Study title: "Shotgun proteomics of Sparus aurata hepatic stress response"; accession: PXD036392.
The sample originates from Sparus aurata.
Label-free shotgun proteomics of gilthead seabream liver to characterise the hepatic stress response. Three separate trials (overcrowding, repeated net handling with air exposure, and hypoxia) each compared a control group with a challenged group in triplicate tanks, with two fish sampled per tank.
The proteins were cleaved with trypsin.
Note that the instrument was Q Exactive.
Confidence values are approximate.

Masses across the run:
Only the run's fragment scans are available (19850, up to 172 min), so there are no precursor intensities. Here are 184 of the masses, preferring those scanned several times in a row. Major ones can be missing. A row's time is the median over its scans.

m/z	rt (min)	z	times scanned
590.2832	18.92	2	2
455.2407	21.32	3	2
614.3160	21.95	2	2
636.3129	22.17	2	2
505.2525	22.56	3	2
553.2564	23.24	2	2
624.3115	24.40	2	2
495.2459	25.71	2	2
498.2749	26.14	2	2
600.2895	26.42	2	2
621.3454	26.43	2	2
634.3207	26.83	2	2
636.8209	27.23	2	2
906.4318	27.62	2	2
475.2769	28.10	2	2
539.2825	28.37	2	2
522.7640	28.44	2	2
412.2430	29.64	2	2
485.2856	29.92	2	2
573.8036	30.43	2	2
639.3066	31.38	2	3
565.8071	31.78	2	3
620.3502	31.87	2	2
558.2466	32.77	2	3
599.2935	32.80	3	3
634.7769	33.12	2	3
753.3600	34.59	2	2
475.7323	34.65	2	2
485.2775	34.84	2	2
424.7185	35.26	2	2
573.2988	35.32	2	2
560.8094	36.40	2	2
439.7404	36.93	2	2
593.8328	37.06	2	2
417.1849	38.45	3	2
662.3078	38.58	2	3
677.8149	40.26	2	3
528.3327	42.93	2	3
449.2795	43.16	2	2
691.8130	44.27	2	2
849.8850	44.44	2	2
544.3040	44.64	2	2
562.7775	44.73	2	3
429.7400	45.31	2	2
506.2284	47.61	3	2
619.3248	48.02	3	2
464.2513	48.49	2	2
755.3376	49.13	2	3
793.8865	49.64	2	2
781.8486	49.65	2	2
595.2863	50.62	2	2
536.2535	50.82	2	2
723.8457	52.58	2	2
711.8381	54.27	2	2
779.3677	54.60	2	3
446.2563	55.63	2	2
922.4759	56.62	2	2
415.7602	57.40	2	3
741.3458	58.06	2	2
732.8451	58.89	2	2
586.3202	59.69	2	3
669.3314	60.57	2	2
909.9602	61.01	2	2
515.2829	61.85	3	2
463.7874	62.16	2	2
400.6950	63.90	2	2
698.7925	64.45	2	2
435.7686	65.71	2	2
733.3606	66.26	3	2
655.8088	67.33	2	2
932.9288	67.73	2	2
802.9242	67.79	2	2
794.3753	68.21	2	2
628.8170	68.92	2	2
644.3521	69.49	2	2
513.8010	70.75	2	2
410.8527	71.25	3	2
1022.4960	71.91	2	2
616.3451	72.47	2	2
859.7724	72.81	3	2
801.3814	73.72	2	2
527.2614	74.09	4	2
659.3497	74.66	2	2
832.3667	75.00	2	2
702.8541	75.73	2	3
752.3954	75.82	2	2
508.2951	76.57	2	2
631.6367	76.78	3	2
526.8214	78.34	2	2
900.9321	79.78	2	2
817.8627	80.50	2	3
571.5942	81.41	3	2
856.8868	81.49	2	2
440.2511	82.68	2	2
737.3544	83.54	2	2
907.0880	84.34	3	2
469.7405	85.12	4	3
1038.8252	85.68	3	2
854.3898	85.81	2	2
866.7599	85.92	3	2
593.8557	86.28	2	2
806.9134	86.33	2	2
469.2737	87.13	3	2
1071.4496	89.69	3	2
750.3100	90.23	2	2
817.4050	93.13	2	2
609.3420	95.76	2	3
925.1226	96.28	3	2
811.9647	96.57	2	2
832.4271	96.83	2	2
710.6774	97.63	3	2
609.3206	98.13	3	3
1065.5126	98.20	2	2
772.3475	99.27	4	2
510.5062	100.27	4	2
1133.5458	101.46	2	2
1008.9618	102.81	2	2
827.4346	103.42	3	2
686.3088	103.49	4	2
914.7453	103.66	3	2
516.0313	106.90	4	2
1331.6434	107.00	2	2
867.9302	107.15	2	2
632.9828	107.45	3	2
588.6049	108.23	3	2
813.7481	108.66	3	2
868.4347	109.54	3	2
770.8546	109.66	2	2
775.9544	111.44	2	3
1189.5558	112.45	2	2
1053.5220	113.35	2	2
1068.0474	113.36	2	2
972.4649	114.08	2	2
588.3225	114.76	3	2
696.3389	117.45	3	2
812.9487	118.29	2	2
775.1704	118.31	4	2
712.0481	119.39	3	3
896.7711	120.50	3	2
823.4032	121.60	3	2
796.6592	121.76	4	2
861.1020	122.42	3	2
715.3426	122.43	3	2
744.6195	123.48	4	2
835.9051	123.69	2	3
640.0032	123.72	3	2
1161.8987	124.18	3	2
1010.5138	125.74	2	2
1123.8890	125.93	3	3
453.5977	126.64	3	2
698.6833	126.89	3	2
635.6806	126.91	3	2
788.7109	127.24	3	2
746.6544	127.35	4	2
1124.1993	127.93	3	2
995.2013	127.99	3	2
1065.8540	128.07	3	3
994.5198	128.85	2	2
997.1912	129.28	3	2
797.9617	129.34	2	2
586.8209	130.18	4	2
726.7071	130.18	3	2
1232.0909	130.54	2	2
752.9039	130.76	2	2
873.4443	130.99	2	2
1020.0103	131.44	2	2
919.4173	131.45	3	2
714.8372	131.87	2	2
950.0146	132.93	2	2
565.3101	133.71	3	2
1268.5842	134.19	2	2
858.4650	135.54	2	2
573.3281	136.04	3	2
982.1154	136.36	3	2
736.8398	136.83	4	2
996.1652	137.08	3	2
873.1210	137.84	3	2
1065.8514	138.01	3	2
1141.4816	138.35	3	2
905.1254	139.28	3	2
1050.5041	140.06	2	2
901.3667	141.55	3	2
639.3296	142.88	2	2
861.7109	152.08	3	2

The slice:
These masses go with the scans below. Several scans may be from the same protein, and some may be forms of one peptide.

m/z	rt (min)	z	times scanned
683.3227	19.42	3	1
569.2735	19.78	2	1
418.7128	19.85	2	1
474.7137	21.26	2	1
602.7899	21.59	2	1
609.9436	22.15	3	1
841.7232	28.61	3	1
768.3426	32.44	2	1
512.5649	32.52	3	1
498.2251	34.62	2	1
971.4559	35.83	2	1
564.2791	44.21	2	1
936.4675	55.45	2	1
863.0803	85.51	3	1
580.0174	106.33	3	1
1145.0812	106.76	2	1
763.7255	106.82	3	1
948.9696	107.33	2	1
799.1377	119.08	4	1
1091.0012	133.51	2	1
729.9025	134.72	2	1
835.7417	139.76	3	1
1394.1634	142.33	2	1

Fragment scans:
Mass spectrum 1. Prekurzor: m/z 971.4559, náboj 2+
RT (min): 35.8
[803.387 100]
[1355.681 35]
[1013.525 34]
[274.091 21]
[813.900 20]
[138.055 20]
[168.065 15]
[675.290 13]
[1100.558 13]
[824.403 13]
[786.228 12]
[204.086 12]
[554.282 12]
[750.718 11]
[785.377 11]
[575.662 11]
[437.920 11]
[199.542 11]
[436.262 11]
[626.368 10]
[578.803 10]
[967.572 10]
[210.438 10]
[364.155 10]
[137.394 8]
Interpreted peaks: 803.387 (y8), 1013.525 (y10 +PL), 1100.558 (y11 +S), 1355.681 (y14 +PGT), 813.900 (y17²⁺ +PSS), 785.377 (y8-H2O)
Top candidate: EGEPSSPGTSPLPPSSNSSK
How sure: fairly high
Source protein: Eukaryotic translation initiation factor 4B (EIF4B, A0A671XHA2)

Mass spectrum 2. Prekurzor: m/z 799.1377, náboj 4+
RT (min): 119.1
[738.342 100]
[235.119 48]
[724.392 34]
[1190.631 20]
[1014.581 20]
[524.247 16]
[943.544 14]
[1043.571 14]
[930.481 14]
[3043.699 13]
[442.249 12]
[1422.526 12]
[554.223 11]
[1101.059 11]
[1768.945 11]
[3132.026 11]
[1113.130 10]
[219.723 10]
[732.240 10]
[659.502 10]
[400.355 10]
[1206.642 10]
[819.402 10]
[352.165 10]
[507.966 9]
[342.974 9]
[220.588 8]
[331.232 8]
Interpreted peaks: 331.232 (y3 +AIK), 930.481 (y8), 1043.571 (y9 +L), 1206.642 (y10 +Y), 819.402 (y20³⁺), 524.247 (b5), 738.342 (b7 +VD)
Top candidate: LASDHVDPHLC[Carbamidomethyl]DFLETHYLNEQVEAIK
How sure: low
Source protein: Ferritin (LOC115576013, A0A671X9N9), if the peptide is right

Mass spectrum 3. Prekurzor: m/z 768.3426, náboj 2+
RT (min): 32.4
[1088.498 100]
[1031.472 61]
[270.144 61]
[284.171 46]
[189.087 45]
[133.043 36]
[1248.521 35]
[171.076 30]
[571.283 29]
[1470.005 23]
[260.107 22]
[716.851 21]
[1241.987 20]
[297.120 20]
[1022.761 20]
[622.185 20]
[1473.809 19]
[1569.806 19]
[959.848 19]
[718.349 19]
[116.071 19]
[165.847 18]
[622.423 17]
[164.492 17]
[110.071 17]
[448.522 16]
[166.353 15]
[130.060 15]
Interpreted peaks: 284.171 (y2 +HK), 571.283 (y5 +TAD), 718.349 (y6 +F), 1031.472 (y9 +PES), 1088.498 (y10 +G), 1248.521 (y11 +C[Carbamidomethyl]), 189.087 (b2 +ST), 171.076 (b2-H2O), 270.144 (b3-H2O), 260.107 (int. VC[Carbamidomethyl]), 110.071 (Imm-H), 133.043 (Imm-C(cam))
Top candidate: STVC[Carbamidomethyl]GPESFTADHK
How sure: high
Source protein: Sarcosine dehydrogenase, mitochondrial (SARDH, A0A671X3W7)

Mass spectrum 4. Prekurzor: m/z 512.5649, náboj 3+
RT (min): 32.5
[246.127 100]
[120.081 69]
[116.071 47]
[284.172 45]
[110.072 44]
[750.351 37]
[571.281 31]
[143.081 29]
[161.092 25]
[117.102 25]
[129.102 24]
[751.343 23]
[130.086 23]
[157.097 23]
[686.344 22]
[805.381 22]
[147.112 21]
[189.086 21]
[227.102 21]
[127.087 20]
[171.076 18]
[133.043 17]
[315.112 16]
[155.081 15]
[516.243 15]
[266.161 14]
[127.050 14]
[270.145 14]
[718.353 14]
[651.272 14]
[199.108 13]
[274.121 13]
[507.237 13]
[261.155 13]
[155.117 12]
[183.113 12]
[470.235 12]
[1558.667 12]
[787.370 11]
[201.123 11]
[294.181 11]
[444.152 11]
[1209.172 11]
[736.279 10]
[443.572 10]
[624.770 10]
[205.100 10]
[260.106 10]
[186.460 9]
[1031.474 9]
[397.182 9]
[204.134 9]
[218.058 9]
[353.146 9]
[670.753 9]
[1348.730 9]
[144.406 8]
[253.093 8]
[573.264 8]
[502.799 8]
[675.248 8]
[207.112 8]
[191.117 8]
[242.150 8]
Same neutral mass as scan 3, in a different charge state and at about the same time. Shared peaks include scan 3's b2, y2, y5, y6 and y9.
Interpreted peaks: 147.112 (y1 +K), 284.172 (y2 +H), 470.235 (y4 +AD), 571.281 (y5 +T), 718.353 (y6 +F), 805.381 (y7 +S), 1031.474 (y9 +PE), 516.243 (y9²⁺), 624.770 (y11²⁺ +C[Carbamidomethyl]G), 189.086 (b2 +ST), 129.102 (y1-H2O), 130.086 (y1-NH3), 266.161 (y2-H2O), 787.370 (y7-H2O), 507.237 (y9-H2O²⁺), 171.076 (b2-H2O), 270.145 (b3-H2O), 161.092 (a2), 315.112 (int. C[Carbamidomethyl]GP), 444.152 (int. C[Carbamidomethyl]GPE), 110.072 (Imm-H), 120.081 (Imm-F), 133.043 (Imm-C(cam))
Top candidate: STVC[Carbamidomethyl]GPESFTADHK
How sure: high
Source protein: Sarcosine dehydrogenase, mitochondrial (SARDH, A0A671X3W7)

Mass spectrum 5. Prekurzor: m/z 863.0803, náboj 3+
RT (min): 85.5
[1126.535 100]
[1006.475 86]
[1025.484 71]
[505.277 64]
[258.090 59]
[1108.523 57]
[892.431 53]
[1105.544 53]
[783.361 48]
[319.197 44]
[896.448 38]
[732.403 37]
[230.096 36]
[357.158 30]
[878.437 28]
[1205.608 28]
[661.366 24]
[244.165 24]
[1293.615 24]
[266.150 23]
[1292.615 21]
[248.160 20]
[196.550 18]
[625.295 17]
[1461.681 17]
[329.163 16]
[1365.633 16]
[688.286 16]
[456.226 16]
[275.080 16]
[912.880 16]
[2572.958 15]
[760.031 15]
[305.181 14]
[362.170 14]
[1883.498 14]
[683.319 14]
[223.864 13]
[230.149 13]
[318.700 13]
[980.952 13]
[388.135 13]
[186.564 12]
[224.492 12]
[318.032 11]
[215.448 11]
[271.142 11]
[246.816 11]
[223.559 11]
Interpreted peaks: 248.160 (y2 +TK), 319.197 (y3 +A), 505.277 (y4 +W), 661.366 (y6 +GV), 732.403 (y7 +A), 892.431 (y8 +C[Carbamidomethyl]), 1006.475 (y9 +N), 1105.544 (y10 +V), 625.295 (b6), 783.361 (b8 +GT), 896.448 (b9 +I), 1025.484 (b10 +E), 1126.535 (b11 +T), 230.149 (y2-H2O), 878.437 (b9-H2O), 1108.523 (b11-H2O), 230.096 (int. PC[Carbamidomethyl]-CO), 258.090 (int. PC[Carbamidomethyl]), 275.080 (int. NC[Carbamidomethyl]), 357.158 (int. PC[Carbamidomethyl]V), 456.226 (int. PC[Carbamidomethyl]VV)
Top candidate: AVETSHGTIETPC[Carbamidomethyl]VVNC[Carbamidomethyl]AGVWATK
How sure: high
Source protein: Sarcosine dehydrogenase, mitochondrial (SARDH, A0A671X3W7)

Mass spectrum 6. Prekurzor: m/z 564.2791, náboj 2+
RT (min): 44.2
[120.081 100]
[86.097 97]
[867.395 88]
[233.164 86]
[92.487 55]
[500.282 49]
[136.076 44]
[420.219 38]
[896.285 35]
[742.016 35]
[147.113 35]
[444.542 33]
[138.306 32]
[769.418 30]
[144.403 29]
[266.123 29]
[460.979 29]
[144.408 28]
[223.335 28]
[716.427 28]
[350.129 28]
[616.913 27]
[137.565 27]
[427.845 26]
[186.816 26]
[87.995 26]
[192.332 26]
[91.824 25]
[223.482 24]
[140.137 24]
Interpreted peaks: none made
Top candidate: unassigned

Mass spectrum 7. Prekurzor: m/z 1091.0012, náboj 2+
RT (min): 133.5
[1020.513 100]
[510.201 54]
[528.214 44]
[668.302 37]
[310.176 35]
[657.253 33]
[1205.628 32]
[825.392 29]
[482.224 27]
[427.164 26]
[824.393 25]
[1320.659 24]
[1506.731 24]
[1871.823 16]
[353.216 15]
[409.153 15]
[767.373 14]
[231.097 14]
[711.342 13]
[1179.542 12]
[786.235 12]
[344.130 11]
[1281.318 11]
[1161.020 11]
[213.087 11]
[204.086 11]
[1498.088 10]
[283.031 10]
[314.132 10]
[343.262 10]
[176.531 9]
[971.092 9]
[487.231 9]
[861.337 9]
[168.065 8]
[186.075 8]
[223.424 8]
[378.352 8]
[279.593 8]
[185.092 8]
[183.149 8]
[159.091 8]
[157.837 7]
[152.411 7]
Interpreted peaks: 310.176 (y2 +YK), 482.224 (y4 +GD), 668.302 (y5 +W), 767.373 (y6 +V), 824.393 (y7 +G), 1020.513 (y9 +PV), 1205.628 (y11 +GK), 1320.659 (y12 +D), 1506.731 (y13 +W), 344.130 (b3 +C[Pyro-carbamidomethyl]LS), 861.337 (b7), 1871.823 (b17), 427.164 (b4-H2O), 528.214 (b5-H2O), 657.253 (b6-H2O), 213.087 (int. TE-H2O), 231.097 (int. TE), 353.216 (int. PVGV), 487.231 (int. WDGK), 159.091 (Imm-W)
Top candidate: C[Pyro-carbamidomethyl]LSTTEWDGKPVGVWGDYK
How sure: medium
Source protein: Biliverdin reductase B (BLVRB, A0A671VDX8), if the peptide is right

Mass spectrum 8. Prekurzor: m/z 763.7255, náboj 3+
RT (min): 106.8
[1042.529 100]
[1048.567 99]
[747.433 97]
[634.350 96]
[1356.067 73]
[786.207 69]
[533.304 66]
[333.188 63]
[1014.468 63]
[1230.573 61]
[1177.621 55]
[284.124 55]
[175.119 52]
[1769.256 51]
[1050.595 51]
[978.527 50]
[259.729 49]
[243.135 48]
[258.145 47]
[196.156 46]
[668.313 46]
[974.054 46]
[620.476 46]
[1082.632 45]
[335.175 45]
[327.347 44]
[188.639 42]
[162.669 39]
Interpreted peaks: 175.119 (y1 +R), 333.188 (y3 +GT), 533.304 (y5 +SL), 634.350 (y6 +T), 747.433 (y7 +L), 1048.567 (y10 +ATE), 1014.468 (b9), 258.145 (int. SLG)
Top candidate: IDQLETENAVQATELTSLGTR
How sure: fairly high
Source protein: C1q domain-containing protein (A0A671X089)

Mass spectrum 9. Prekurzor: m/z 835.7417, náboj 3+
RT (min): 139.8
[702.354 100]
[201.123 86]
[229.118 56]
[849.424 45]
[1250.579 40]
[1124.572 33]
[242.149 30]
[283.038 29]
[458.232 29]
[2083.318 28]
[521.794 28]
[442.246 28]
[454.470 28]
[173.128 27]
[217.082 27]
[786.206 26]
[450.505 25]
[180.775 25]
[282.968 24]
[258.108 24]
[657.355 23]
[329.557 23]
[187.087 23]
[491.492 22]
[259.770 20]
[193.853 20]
Interpreted peaks: 458.232 (y4), 702.354 (y6 +PF), 849.424 (y7 +F), 1250.579 (y11), 229.118 (b2 +EV), 201.123 (a2), 217.082 (int. DT), 242.149 (int. LQ), 258.108 (int. QE)
Top candidate: EVLQEVLDTDLSNEAFPFSSHK
How sure: low
Source protein: Sarcosine dehydrogenase, mitochondrial (SARDH, A0A671X3W7), if the peptide is right

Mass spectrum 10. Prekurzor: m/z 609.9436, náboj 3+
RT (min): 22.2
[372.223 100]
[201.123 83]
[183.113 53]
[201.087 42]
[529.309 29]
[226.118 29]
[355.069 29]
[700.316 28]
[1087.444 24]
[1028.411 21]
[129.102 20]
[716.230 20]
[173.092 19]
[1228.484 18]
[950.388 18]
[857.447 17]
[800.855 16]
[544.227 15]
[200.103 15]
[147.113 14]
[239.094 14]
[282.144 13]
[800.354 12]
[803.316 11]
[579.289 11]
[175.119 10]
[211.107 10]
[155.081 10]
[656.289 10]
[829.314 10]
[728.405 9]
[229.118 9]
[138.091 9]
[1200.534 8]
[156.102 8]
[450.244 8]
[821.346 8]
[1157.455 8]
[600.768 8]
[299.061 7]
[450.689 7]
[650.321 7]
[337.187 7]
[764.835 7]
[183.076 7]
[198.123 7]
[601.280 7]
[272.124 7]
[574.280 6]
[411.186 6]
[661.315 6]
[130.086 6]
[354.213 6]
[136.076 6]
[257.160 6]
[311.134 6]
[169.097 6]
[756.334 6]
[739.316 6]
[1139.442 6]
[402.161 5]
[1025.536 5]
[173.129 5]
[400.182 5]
Interpreted peaks: 147.113 (y1 +K), 138.091 (y2²⁺ +Q), 372.223 (y3 +P), 574.280 (y5 +SD), 661.315 (y6 +S), 821.346 (y7 +C[Carbamidomethyl]), 950.388 (y8 +E), 1087.444 (y9 +H), 544.227 (y9²⁺), 1200.534 (y10 +I), 600.768 (y10²⁺), 700.316 (y12²⁺ +AQ), 764.835 (y13²⁺ +E), 800.354 (y14²⁺ +A), 229.118 (b2 +EV), 129.102 (y1-H2O), 130.086 (y1-NH3), 257.160 (y2-H2O), 354.213 (y3-H2O), 656.289 (y11-NH3²⁺), 211.107 (b2-H2O), 282.144 (b3-H2O), 411.186 (b4-H2O), 201.123 (a2), 173.092 (int. AE-CO), 183.076 (int. AE-H2O), 198.123 (int. PQ-CO), 200.103 (int. AQ), 201.087 (int. AE), 226.118 (int. PQ), 272.124 (int. AEA), 400.182 (int. AEAQ), 450.244 (int. AQIH), 800.855 (y14²⁺ M+1)
Top candidate: EVAEAQIHEC[Carbamidomethyl]SSDPQK
How sure: high
Source protein: ADP-ribosyl cyclase/cyclic ADP-ribose hydrolase (LOC115569608, A0A671WGI2)

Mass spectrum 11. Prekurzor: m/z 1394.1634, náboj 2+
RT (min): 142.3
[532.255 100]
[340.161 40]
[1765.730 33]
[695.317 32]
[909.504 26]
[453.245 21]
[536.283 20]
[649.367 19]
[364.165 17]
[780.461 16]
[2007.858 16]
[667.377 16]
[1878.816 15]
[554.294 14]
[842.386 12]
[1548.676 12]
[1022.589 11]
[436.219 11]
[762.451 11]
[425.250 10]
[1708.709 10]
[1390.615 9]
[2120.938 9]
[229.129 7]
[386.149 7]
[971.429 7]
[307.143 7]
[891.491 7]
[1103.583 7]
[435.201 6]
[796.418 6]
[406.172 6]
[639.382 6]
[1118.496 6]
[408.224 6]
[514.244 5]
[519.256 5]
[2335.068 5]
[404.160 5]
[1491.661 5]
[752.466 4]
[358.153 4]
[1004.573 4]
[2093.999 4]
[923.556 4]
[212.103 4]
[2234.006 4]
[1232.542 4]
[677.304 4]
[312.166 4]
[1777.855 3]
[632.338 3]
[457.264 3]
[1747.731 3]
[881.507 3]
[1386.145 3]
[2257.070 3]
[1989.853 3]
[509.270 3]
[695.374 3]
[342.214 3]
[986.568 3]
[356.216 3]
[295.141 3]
Interpreted peaks: 307.143 (y2 +C[Carbamidomethyl]K), 364.165 (y3 +G), 435.201 (y4 +A), 532.255 (y5 +P), 695.317 (y6 +Y), 842.386 (y7 +F), 971.429 (y8 +E), 1118.496 (y9 +F), 1232.542 (y10 +N), 1390.615 (y12 +GT), 1491.661 (y13 +T), 1548.676 (y14 +G), 1708.709 (y15 +C[Carbamidomethyl]), 1765.730 (y16 +G), 1878.816 (y17 +I), 2007.858 (y18 +E), 2120.938 (y19 +L), 2234.006 (y20 +L), 2335.068 (y21 +T), 212.103 (b3 +PGG), 340.161 (b4 +Q), 453.245 (b5 +L), 554.294 (b6 +T), 667.377 (b7 +L), 780.461 (b8 +L), 909.504 (b9 +E), 1022.589 (b10 +I), 1747.731 (y16-H2O), 1989.853 (y18-H2O), 436.219 (b5-NH3), 536.283 (b6-H2O), 649.367 (b7-H2O), 762.451 (b8-H2O), 891.491 (b9-H2O), 1004.573 (b10-H2O), 312.166 (a4), 425.250 (a5), 639.382 (a7), 752.466 (a8), 881.507 (a9), 356.216 (int. LLE), 386.149 (int. PAGC[Carbamidomethyl]), 457.264 (int. TLLE)
Top candidate: PGGQLTLLEIGC[Carbamidomethyl]GTGTNFEFYPAGC[Carbamidomethyl]K
How sure: high
Source protein: Thiol methyltransferase 1A (TMT1A, A0A671XVH7)

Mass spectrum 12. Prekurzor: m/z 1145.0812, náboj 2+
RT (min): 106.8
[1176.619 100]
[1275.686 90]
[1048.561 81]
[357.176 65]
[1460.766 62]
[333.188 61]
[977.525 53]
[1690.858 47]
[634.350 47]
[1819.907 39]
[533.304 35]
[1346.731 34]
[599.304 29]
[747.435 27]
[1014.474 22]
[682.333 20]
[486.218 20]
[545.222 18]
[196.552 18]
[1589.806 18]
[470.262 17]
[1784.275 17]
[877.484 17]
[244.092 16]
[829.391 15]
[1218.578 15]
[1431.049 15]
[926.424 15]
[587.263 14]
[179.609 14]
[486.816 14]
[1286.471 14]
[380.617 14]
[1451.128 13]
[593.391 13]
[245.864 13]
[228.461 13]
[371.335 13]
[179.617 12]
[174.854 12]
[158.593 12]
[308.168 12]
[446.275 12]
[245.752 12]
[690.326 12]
The same neutral mass as scan 8, in a different charge state and at about the same time. Shared peaks include that scan's b9, y3, y5, y6, y7 and y10.
Interpreted peaks: 333.188 (y3 +GTR), 446.275 (y4 +L), 533.304 (y5 +S), 634.350 (y6 +T), 747.435 (y7 +L), 977.525 (y9 +TE), 1048.561 (y10 +A), 1176.619 (y11 +Q), 1275.686 (y12 +V), 1346.731 (y13 +A), 1460.766 (y14 +N), 1589.806 (y15 +E), 1690.858 (y16 +T), 1819.907 (y17 +E), 357.176 (b3 +IDQ), 470.262 (b4 +L), 599.304 (b5 +E), 829.391 (b7 +TE), 1014.474 (b9 +NA), 682.333 (b6-H2O), 244.092 (int. DQ), 486.218 (int. DQLE)
Top candidate: IDQLETENAVQATELTSLGTR
How sure: high
Source protein: C1q domain-containing protein (A0A671X089)

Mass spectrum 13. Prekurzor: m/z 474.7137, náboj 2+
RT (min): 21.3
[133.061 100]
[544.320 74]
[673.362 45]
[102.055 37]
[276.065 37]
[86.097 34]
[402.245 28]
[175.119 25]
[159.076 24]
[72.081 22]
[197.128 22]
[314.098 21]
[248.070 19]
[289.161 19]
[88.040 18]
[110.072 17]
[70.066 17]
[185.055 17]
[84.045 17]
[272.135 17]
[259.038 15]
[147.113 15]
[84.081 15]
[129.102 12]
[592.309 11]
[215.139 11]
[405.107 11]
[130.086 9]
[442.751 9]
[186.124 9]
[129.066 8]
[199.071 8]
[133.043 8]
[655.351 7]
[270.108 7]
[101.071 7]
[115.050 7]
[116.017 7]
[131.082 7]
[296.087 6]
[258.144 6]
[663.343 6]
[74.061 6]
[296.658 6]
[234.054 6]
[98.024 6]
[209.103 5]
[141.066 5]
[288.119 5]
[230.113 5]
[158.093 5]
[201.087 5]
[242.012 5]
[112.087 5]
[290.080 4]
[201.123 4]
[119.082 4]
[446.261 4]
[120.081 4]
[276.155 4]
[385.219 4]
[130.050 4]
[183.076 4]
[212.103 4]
Interpreted peaks: 175.119 (y1 +R), 289.161 (y2 +N), 402.245 (y3 +I), 544.320 (y5 +AA), 673.362 (y6 +E), 276.065 (b2 +DC[Carbamidomethyl]), 405.107 (b3 +E), 158.093 (y1-NH3), 272.135 (y2-NH3), 385.219 (y3-NH3), 655.351 (y6-H2O), 88.040 (a1), 248.070 (a2), 84.045 (Imm-E-H2O), 86.097 (Imm-L/I), 102.055 (Imm-E), 112.087 (Imm-R-NH3), 133.043 (Imm-C(cam))
Top candidate: DC[Carbamidomethyl]EAAINR
How sure: high
Source protein: Ferritin (LOC115576013, A0A671X9N9)

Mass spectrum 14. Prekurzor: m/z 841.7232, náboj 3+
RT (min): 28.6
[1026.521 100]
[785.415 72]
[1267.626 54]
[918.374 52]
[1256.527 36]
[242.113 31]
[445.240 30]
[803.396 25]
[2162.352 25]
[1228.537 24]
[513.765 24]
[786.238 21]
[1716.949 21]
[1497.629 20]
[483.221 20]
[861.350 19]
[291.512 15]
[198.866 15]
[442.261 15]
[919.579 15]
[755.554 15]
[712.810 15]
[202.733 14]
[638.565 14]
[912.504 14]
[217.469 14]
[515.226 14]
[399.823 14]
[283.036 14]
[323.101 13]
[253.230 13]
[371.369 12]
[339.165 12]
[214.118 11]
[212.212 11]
Interpreted peaks: 445.240 (y5), 785.415 (y9), 1026.521 (y12 +P[Oxidation]GA), 513.765 (y12²⁺), 1267.626 (y15 +P[Oxidation]GA), 803.396 (y19²⁺), 861.350 (b9), 918.374 (b10 +G), 1256.527 (b14), 1497.629 (b17 +P[Oxidation]GA), 214.118 (y5-H2O²⁺), 1228.537 (a14), 242.113 (int. P[Oxidation]GA), 339.165 (int. AGPP[Oxidation]), 483.221 (int. P[Oxidation]GAP[Oxidation]GA)
Top candidate: GDRGESGMAGPP[Oxidation]GAP[Oxidation]GAP[Oxidation]GAP[Oxidation]GAVGPSGK
How sure: very low
Source protein: Collagen, type I, alpha 1b (COL1A1, A0A671YFV1), if the peptide is right

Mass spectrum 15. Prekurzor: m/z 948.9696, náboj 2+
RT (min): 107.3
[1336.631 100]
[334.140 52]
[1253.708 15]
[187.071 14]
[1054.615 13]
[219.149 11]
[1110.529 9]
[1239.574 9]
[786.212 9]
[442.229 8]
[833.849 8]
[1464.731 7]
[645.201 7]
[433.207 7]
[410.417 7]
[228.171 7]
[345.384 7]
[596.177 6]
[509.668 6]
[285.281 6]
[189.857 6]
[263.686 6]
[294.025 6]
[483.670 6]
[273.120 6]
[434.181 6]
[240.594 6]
Interpreted peaks: 1110.529 (y10), 1239.574 (y11 +E), 1336.631 (y12 +P), 1464.731 (y13 +K), 187.071 (b2 +GE), 334.140 (b3 +F), 433.207 (b4 +V), 228.171 (int. VK)
Top candidate: GEFVKPEAFMPFSTGPR
How sure: fairly high
Source protein: Cytochrome P450, family 2, subfamily X, polypeptide 9 (LOC115586055, A0A671VJ39)

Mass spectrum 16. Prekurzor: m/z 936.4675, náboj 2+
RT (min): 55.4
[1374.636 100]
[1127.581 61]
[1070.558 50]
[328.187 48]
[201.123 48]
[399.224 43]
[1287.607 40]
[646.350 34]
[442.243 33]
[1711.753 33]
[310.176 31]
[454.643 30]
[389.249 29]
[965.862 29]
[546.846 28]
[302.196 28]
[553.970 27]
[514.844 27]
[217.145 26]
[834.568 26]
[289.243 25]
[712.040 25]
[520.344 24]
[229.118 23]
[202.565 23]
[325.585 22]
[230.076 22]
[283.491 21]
Interpreted peaks: 389.249 (y3 +TIR), 646.350 (y5 +QE), 1070.558 (y9), 1127.581 (y10 +G), 1287.607 (y11 +C[Carbamidomethyl]), 1374.636 (y12 +S), 229.118 (b2 +EV), 328.187 (b3 +V), 399.224 (b4 +A), 310.176 (b3-H2O), 201.123 (a2)
Top candidate: EVVAVSC[Carbamidomethyl]GPQQAQETIR
How sure: high
Source protein: Electron transfer flavoprotein subunit beta (ETFB, A0A671Y1S7)

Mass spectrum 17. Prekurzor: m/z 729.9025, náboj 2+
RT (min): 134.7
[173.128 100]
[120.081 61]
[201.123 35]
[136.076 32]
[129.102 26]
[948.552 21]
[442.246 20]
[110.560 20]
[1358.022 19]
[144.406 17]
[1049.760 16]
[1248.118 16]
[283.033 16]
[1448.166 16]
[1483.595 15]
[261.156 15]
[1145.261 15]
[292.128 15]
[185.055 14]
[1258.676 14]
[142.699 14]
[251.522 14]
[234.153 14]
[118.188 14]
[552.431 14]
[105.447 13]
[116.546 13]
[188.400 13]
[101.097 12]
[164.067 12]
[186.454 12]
Interpreted peaks: 261.156 (y2 +NK), 948.552 (y8), 1258.676 (y10 +FY), 201.123 (b2 +TV), 129.102 (y1-H2O), 173.128 (a2), 292.128 (int. QY), 120.081 (Imm-F), 136.076 (Imm-Y)
Top candidate: TVFYGLQYILNK
How sure: fairly high
Source protein: Nicotinamide phosphoribosyltransferase (NAMPT, A0A671Z1X5)

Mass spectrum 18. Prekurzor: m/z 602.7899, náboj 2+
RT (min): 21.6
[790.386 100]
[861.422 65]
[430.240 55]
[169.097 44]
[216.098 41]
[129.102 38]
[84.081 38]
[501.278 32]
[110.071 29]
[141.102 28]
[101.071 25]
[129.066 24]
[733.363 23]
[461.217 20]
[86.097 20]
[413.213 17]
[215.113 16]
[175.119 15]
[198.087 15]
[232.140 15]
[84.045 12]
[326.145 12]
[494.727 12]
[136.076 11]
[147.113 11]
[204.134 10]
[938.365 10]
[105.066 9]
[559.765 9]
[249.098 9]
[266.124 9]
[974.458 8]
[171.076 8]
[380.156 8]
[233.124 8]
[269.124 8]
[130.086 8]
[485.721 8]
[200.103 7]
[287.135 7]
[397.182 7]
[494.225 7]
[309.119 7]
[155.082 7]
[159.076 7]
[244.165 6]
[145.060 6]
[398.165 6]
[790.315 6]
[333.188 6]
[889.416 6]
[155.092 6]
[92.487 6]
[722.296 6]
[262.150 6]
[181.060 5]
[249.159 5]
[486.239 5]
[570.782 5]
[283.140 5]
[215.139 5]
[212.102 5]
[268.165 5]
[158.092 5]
Interpreted peaks: 175.119 (y1 +R), 333.188 (y3 +GT), 430.240 (y4 +P), 501.278 (y5 +A), 733.363 (y7 +MT), 790.386 (y8 +G), 861.422 (y9 +A), 129.066 (b2 +GA), 216.098 (b3 +S), 158.092 (y1-NH3), 413.213 (y4-NH3), 486.239 (y10-H2O²⁺), 198.087 (b3-H2O), 326.145 (b4-H2O), 397.182 (b5-H2O), 398.165 (b5-NH3), 101.071 (a2), 141.102 (int. AP-CO), 155.082 (int. PG), 159.076 (int. AS), 169.097 (int. AP), 200.103 (int. QA), 269.124 (int. ASQ-H2O), 287.135 (int. ASQ), 84.045 (Imm-Q-NH3)
Top candidate: GASQAGMTAPGTR
How sure: high
Source protein: Calponin (cnn2, A0A671UK19)

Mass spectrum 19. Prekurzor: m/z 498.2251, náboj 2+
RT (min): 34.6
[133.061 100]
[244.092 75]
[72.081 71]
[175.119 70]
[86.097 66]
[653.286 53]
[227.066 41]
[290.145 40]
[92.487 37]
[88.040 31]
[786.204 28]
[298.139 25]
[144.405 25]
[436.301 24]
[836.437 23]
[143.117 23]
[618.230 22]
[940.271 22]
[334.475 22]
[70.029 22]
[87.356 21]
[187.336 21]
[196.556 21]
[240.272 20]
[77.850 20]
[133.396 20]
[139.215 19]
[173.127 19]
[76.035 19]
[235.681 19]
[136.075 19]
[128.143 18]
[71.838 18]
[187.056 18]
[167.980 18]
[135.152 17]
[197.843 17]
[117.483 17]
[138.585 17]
Interpreted peaks: 175.119 (y1 +R), 290.145 (y2 +D), 653.286 (y5 +SFE), 244.092 (b2 +DQ), 227.066 (b2-NH3), 88.040 (a1), 72.081 (Imm-V)
Top candidate: DQVSFEDR
How sure: fairly high
Source protein: Cytochrome P450, family 2, subfamily X, polypeptide 9 (LOC115586055, A0A671VJ39)

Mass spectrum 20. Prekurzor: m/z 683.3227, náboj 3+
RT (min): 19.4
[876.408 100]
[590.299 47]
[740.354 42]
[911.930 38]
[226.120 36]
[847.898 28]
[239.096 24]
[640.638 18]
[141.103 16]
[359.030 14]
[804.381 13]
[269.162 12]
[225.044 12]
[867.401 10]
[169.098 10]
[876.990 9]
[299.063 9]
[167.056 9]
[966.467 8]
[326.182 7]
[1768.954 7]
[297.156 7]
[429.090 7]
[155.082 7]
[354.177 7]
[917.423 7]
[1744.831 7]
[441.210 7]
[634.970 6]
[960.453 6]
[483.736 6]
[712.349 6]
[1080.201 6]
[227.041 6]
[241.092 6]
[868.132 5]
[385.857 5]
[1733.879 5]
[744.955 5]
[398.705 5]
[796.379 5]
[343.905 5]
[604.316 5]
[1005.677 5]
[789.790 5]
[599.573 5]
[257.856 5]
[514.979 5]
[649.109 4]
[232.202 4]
Interpreted peaks: 398.705 (y8²⁺), 966.467 (y10 +P[Oxidation]G), 483.736 (y10²⁺), 590.299 (y12²⁺ +GR), 740.354 (y15²⁺ +GQD), 804.381 (y16²⁺ +Q), 847.898 (y17²⁺ +S), 876.408 (y18²⁺ +G), 911.930 (y19²⁺ +A), 960.453 (y20²⁺ +P), 640.638 (y20³⁺), 226.120 (b3 +AGP), 297.156 (b4 +A), 354.177 (b5 +G), 441.210 (b6 +S), 867.401 (y18-H2O²⁺), 269.162 (a4), 326.182 (a5), 141.103 (int. PA-CO), 155.082 (int. GP), 169.098 (int. PA)
Top candidate: AGPAGSQGQDGRP[Oxidation]GPP[Oxidation]GP[Oxidation]SGPR
How sure: very low
Not ruled out: AGPAGSQGQDGRP[Oxidation]GPP[Oxidation]GPSGP[Oxidation]R (very low); AGPAGSQGQDGRP[Oxidation]GP[Oxidation]P[Oxidation]GPSGPR (very low)
Same sequence; the site is what is uncertain.
Source protein: Collagen, type I, alpha 1b (COL1A1, A0A671YFV1), if the peptide is right

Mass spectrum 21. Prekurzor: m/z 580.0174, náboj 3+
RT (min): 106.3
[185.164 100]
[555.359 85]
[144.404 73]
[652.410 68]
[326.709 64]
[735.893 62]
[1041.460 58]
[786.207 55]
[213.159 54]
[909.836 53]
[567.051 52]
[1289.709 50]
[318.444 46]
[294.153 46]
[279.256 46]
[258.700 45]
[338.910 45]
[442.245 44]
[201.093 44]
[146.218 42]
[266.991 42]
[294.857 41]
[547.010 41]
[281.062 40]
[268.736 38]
Interpreted peaks: 555.359 (y5), 652.410 (y6 +P), 326.709 (y6²⁺), 213.159 (b2 +VL), 185.164 (a2)
Top candidate: VLIQVGHEPLPPILGR
How sure: low
Source protein: Mitochondrial carrier homolog 2 (MTCH2, A0A671U9K9), if the peptide is right

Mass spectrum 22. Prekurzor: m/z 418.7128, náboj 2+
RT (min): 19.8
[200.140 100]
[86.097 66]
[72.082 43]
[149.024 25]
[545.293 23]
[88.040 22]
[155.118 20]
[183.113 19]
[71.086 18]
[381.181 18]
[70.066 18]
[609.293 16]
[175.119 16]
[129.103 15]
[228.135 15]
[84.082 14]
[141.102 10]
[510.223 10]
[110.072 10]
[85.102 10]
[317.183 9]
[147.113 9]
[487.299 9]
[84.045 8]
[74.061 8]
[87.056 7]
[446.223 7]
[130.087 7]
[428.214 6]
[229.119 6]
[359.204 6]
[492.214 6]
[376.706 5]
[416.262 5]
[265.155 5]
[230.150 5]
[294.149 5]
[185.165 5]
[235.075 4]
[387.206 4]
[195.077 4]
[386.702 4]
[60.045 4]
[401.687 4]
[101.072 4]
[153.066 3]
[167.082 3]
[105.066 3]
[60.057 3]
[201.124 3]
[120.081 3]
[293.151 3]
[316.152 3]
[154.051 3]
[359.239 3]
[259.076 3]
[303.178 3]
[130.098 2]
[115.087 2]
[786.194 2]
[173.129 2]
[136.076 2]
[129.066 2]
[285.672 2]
Interpreted peaks: 147.113 (y1 +K), 294.149 (y2 +M[Oxidation]), 381.181 (y3 +S), 510.223 (y4 +E), 609.293 (y5 +V), 228.135 (b2 +NI), 129.103 (y1-H2O), 130.087 (y1-NH3), 230.150 (y2-CH4SO), 317.183 (y3-CH4SO), 446.223 (y4-CH4SO), 492.214 (y4-H2O), 545.293 (y5-CH4SO), 87.056 (a1), 200.140 (a2), 201.124 (int. VE-CO), 229.119 (int. VE), 235.075 (int. SM[Oxidation]), 316.152 (int. VES), 60.045 (Imm-S), 72.082 (Imm-V), 84.045 (Imm-E-H2O), 84.082 (Imm-K-NH3), 86.097 (Imm-L/I)
Top candidate: NIVESM[Oxidation]K
How sure: fairly high
Source protein: Biliverdin reductase B (BLVRB, A0A671VDX8)

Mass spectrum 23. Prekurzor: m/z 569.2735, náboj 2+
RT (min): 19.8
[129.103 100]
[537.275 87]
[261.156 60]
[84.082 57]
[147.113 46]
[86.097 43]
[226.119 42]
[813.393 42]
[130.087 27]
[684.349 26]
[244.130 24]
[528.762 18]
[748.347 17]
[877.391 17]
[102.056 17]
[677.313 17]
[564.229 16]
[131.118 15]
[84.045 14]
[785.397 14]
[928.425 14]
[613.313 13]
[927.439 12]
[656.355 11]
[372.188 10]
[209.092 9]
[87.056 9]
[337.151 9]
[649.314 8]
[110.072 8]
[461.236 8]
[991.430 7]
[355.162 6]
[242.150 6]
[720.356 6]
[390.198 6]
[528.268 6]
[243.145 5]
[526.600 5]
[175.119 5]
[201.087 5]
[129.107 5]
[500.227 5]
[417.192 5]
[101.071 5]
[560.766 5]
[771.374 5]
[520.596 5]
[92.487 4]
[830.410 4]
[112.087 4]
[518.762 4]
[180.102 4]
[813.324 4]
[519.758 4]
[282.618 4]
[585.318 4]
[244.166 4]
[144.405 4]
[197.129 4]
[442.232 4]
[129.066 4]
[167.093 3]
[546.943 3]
Interpreted peaks: 147.113 (y1 +K), 261.156 (y2 +N), 390.198 (y3 +E), 461.236 (y4 +A), 417.192 (b3 +RME), 564.229 (b4 +M[Oxidation]), 282.618 (b4²⁺), 677.313 (b5 +L), 748.347 (b6 +A), 877.391 (b7 +E), 991.430 (b8 +N), 129.103 (y1-H2O), 130.087 (y1-NH3), 243.145 (y2-H2O), 244.130 (y2-NH3), 372.188 (y3-H2O), 500.227 (b4-CH4SO), 613.313 (b5-CH4SO), 684.349 (b6-CH4SO), 813.393 (b7-CH4SO), 927.439 (b8-CH4SO), 649.314 (a5), 720.356 (a6), 537.275 (p-CH4SO²⁺), 560.766 (p-NH3²⁺), 84.045 (Imm-E-H2O), 84.082 (Imm-K-NH3), 86.097 (Imm-L/I), 87.056 (Imm-N), 102.056 (Imm-E), 112.087 (Imm-R-NH3)
Top candidate: RMEM[Oxidation]LAENK
How sure: fairly high
Source protein: Cytochrome P450, family 2, subfamily X, polypeptide 9 (LOC115586055, A0A671VJ39)

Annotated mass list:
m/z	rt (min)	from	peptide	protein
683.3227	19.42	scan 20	AGPAGSQGQDGRP[Oxidation]GPP[Oxidation]GP[Oxidation]SGPR (only a guess)	COL1A1, if the peptide is right
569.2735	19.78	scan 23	RMEM[Oxidation]LAENK	Cytochrome P450, family 2, subfamily X, polypeptide 9 (A0A671VJ39)
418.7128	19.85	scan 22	NIVESM[Oxidation]K	BLVRB
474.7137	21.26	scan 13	DC[Carbamidomethyl]EAAINR	Ferritin (A0A671X9N9)
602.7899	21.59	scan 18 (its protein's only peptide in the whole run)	GASQAGMTAPGTR	cnn2 (rests on one peptide)
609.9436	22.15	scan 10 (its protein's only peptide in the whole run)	EVAEAQIHEC[Carbamidomethyl]SSDPQK	ADP-ribosyl cyclase/cyclic ADP-ribose hydrolase (A0A671WGI2) (rests on one peptide)
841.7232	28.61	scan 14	GDRGESGMAGPP[Oxidation]GAP[Oxidation]GAP[Oxidation]GAP[Oxidation]GAVGPSGK (only a guess)	COL1A1, if the peptide is right
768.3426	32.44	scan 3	STVC[Carbamidomethyl]GPESFTADHK	SARDH
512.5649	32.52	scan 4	STVC[Carbamidomethyl]GPESFTADHK	SARDH
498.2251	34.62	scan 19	DQVSFEDR	Cytochrome P450, family 2, subfamily X, polypeptide 9 (A0A671VJ39)
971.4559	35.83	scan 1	EGEPSSPGTSPLPPSSNSSK	EIF4B
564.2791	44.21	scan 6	not assigned	-
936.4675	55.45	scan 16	EVVAVSC[Carbamidomethyl]GPQQAQETIR	ETFB
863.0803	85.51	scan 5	AVETSHGTIETPC[Carbamidomethyl]VVNC[Carbamidomethyl]AGVWATK	SARDH
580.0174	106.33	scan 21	VLIQVGHEPLPPILGR (uncertain)	MTCH2, if the peptide is right
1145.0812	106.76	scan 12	IDQLETENAVQATELTSLGTR	C1q domain-containing protein (A0A671X089)
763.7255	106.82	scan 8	IDQLETENAVQATELTSLGTR	C1q domain-containing protein (A0A671X089)
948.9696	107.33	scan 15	GEFVKPEAFMPFSTGPR	Cytochrome P450, family 2, subfamily X, polypeptide 9 (A0A671VJ39)
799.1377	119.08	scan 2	LASDHVDPHLC[Carbamidomethyl]DFLETHYLNEQVEAIK (uncertain)	Ferritin (A0A671X9N9), if the peptide is right
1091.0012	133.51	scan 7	C[Pyro-carbamidomethyl]LSTTEWDGKPVGVWGDYK (uncertain)	BLVRB, if the peptide is right
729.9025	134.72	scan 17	TVFYGLQYILNK	NAMPT
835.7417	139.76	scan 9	EVLQEVLDTDLSNEAFPFSSHK (uncertain)	SARDH, if the peptide is right
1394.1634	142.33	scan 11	PGGQLTLLEIGC[Carbamidomethyl]GTGTNFEFYPAGC[Carbamidomethyl]K	TMT1A

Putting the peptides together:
- Scans 3, 4 and 5: 2 peptides of Sarcosine dehydrogenase, mitochondrial (SARDH, A0A671X3W7). These scans cover residues 256-279 and 380-393 of its 921 residues. Scan 9 may belong here too.
- Scans 15, 19 and 23: 3 peptides of Cytochrome P450, family 2, subfamily X, polypeptide 9 (LOC115586055, A0A671VJ39). These scans cover residues 250-258, 340-347 and 422-438 of its 494 residues.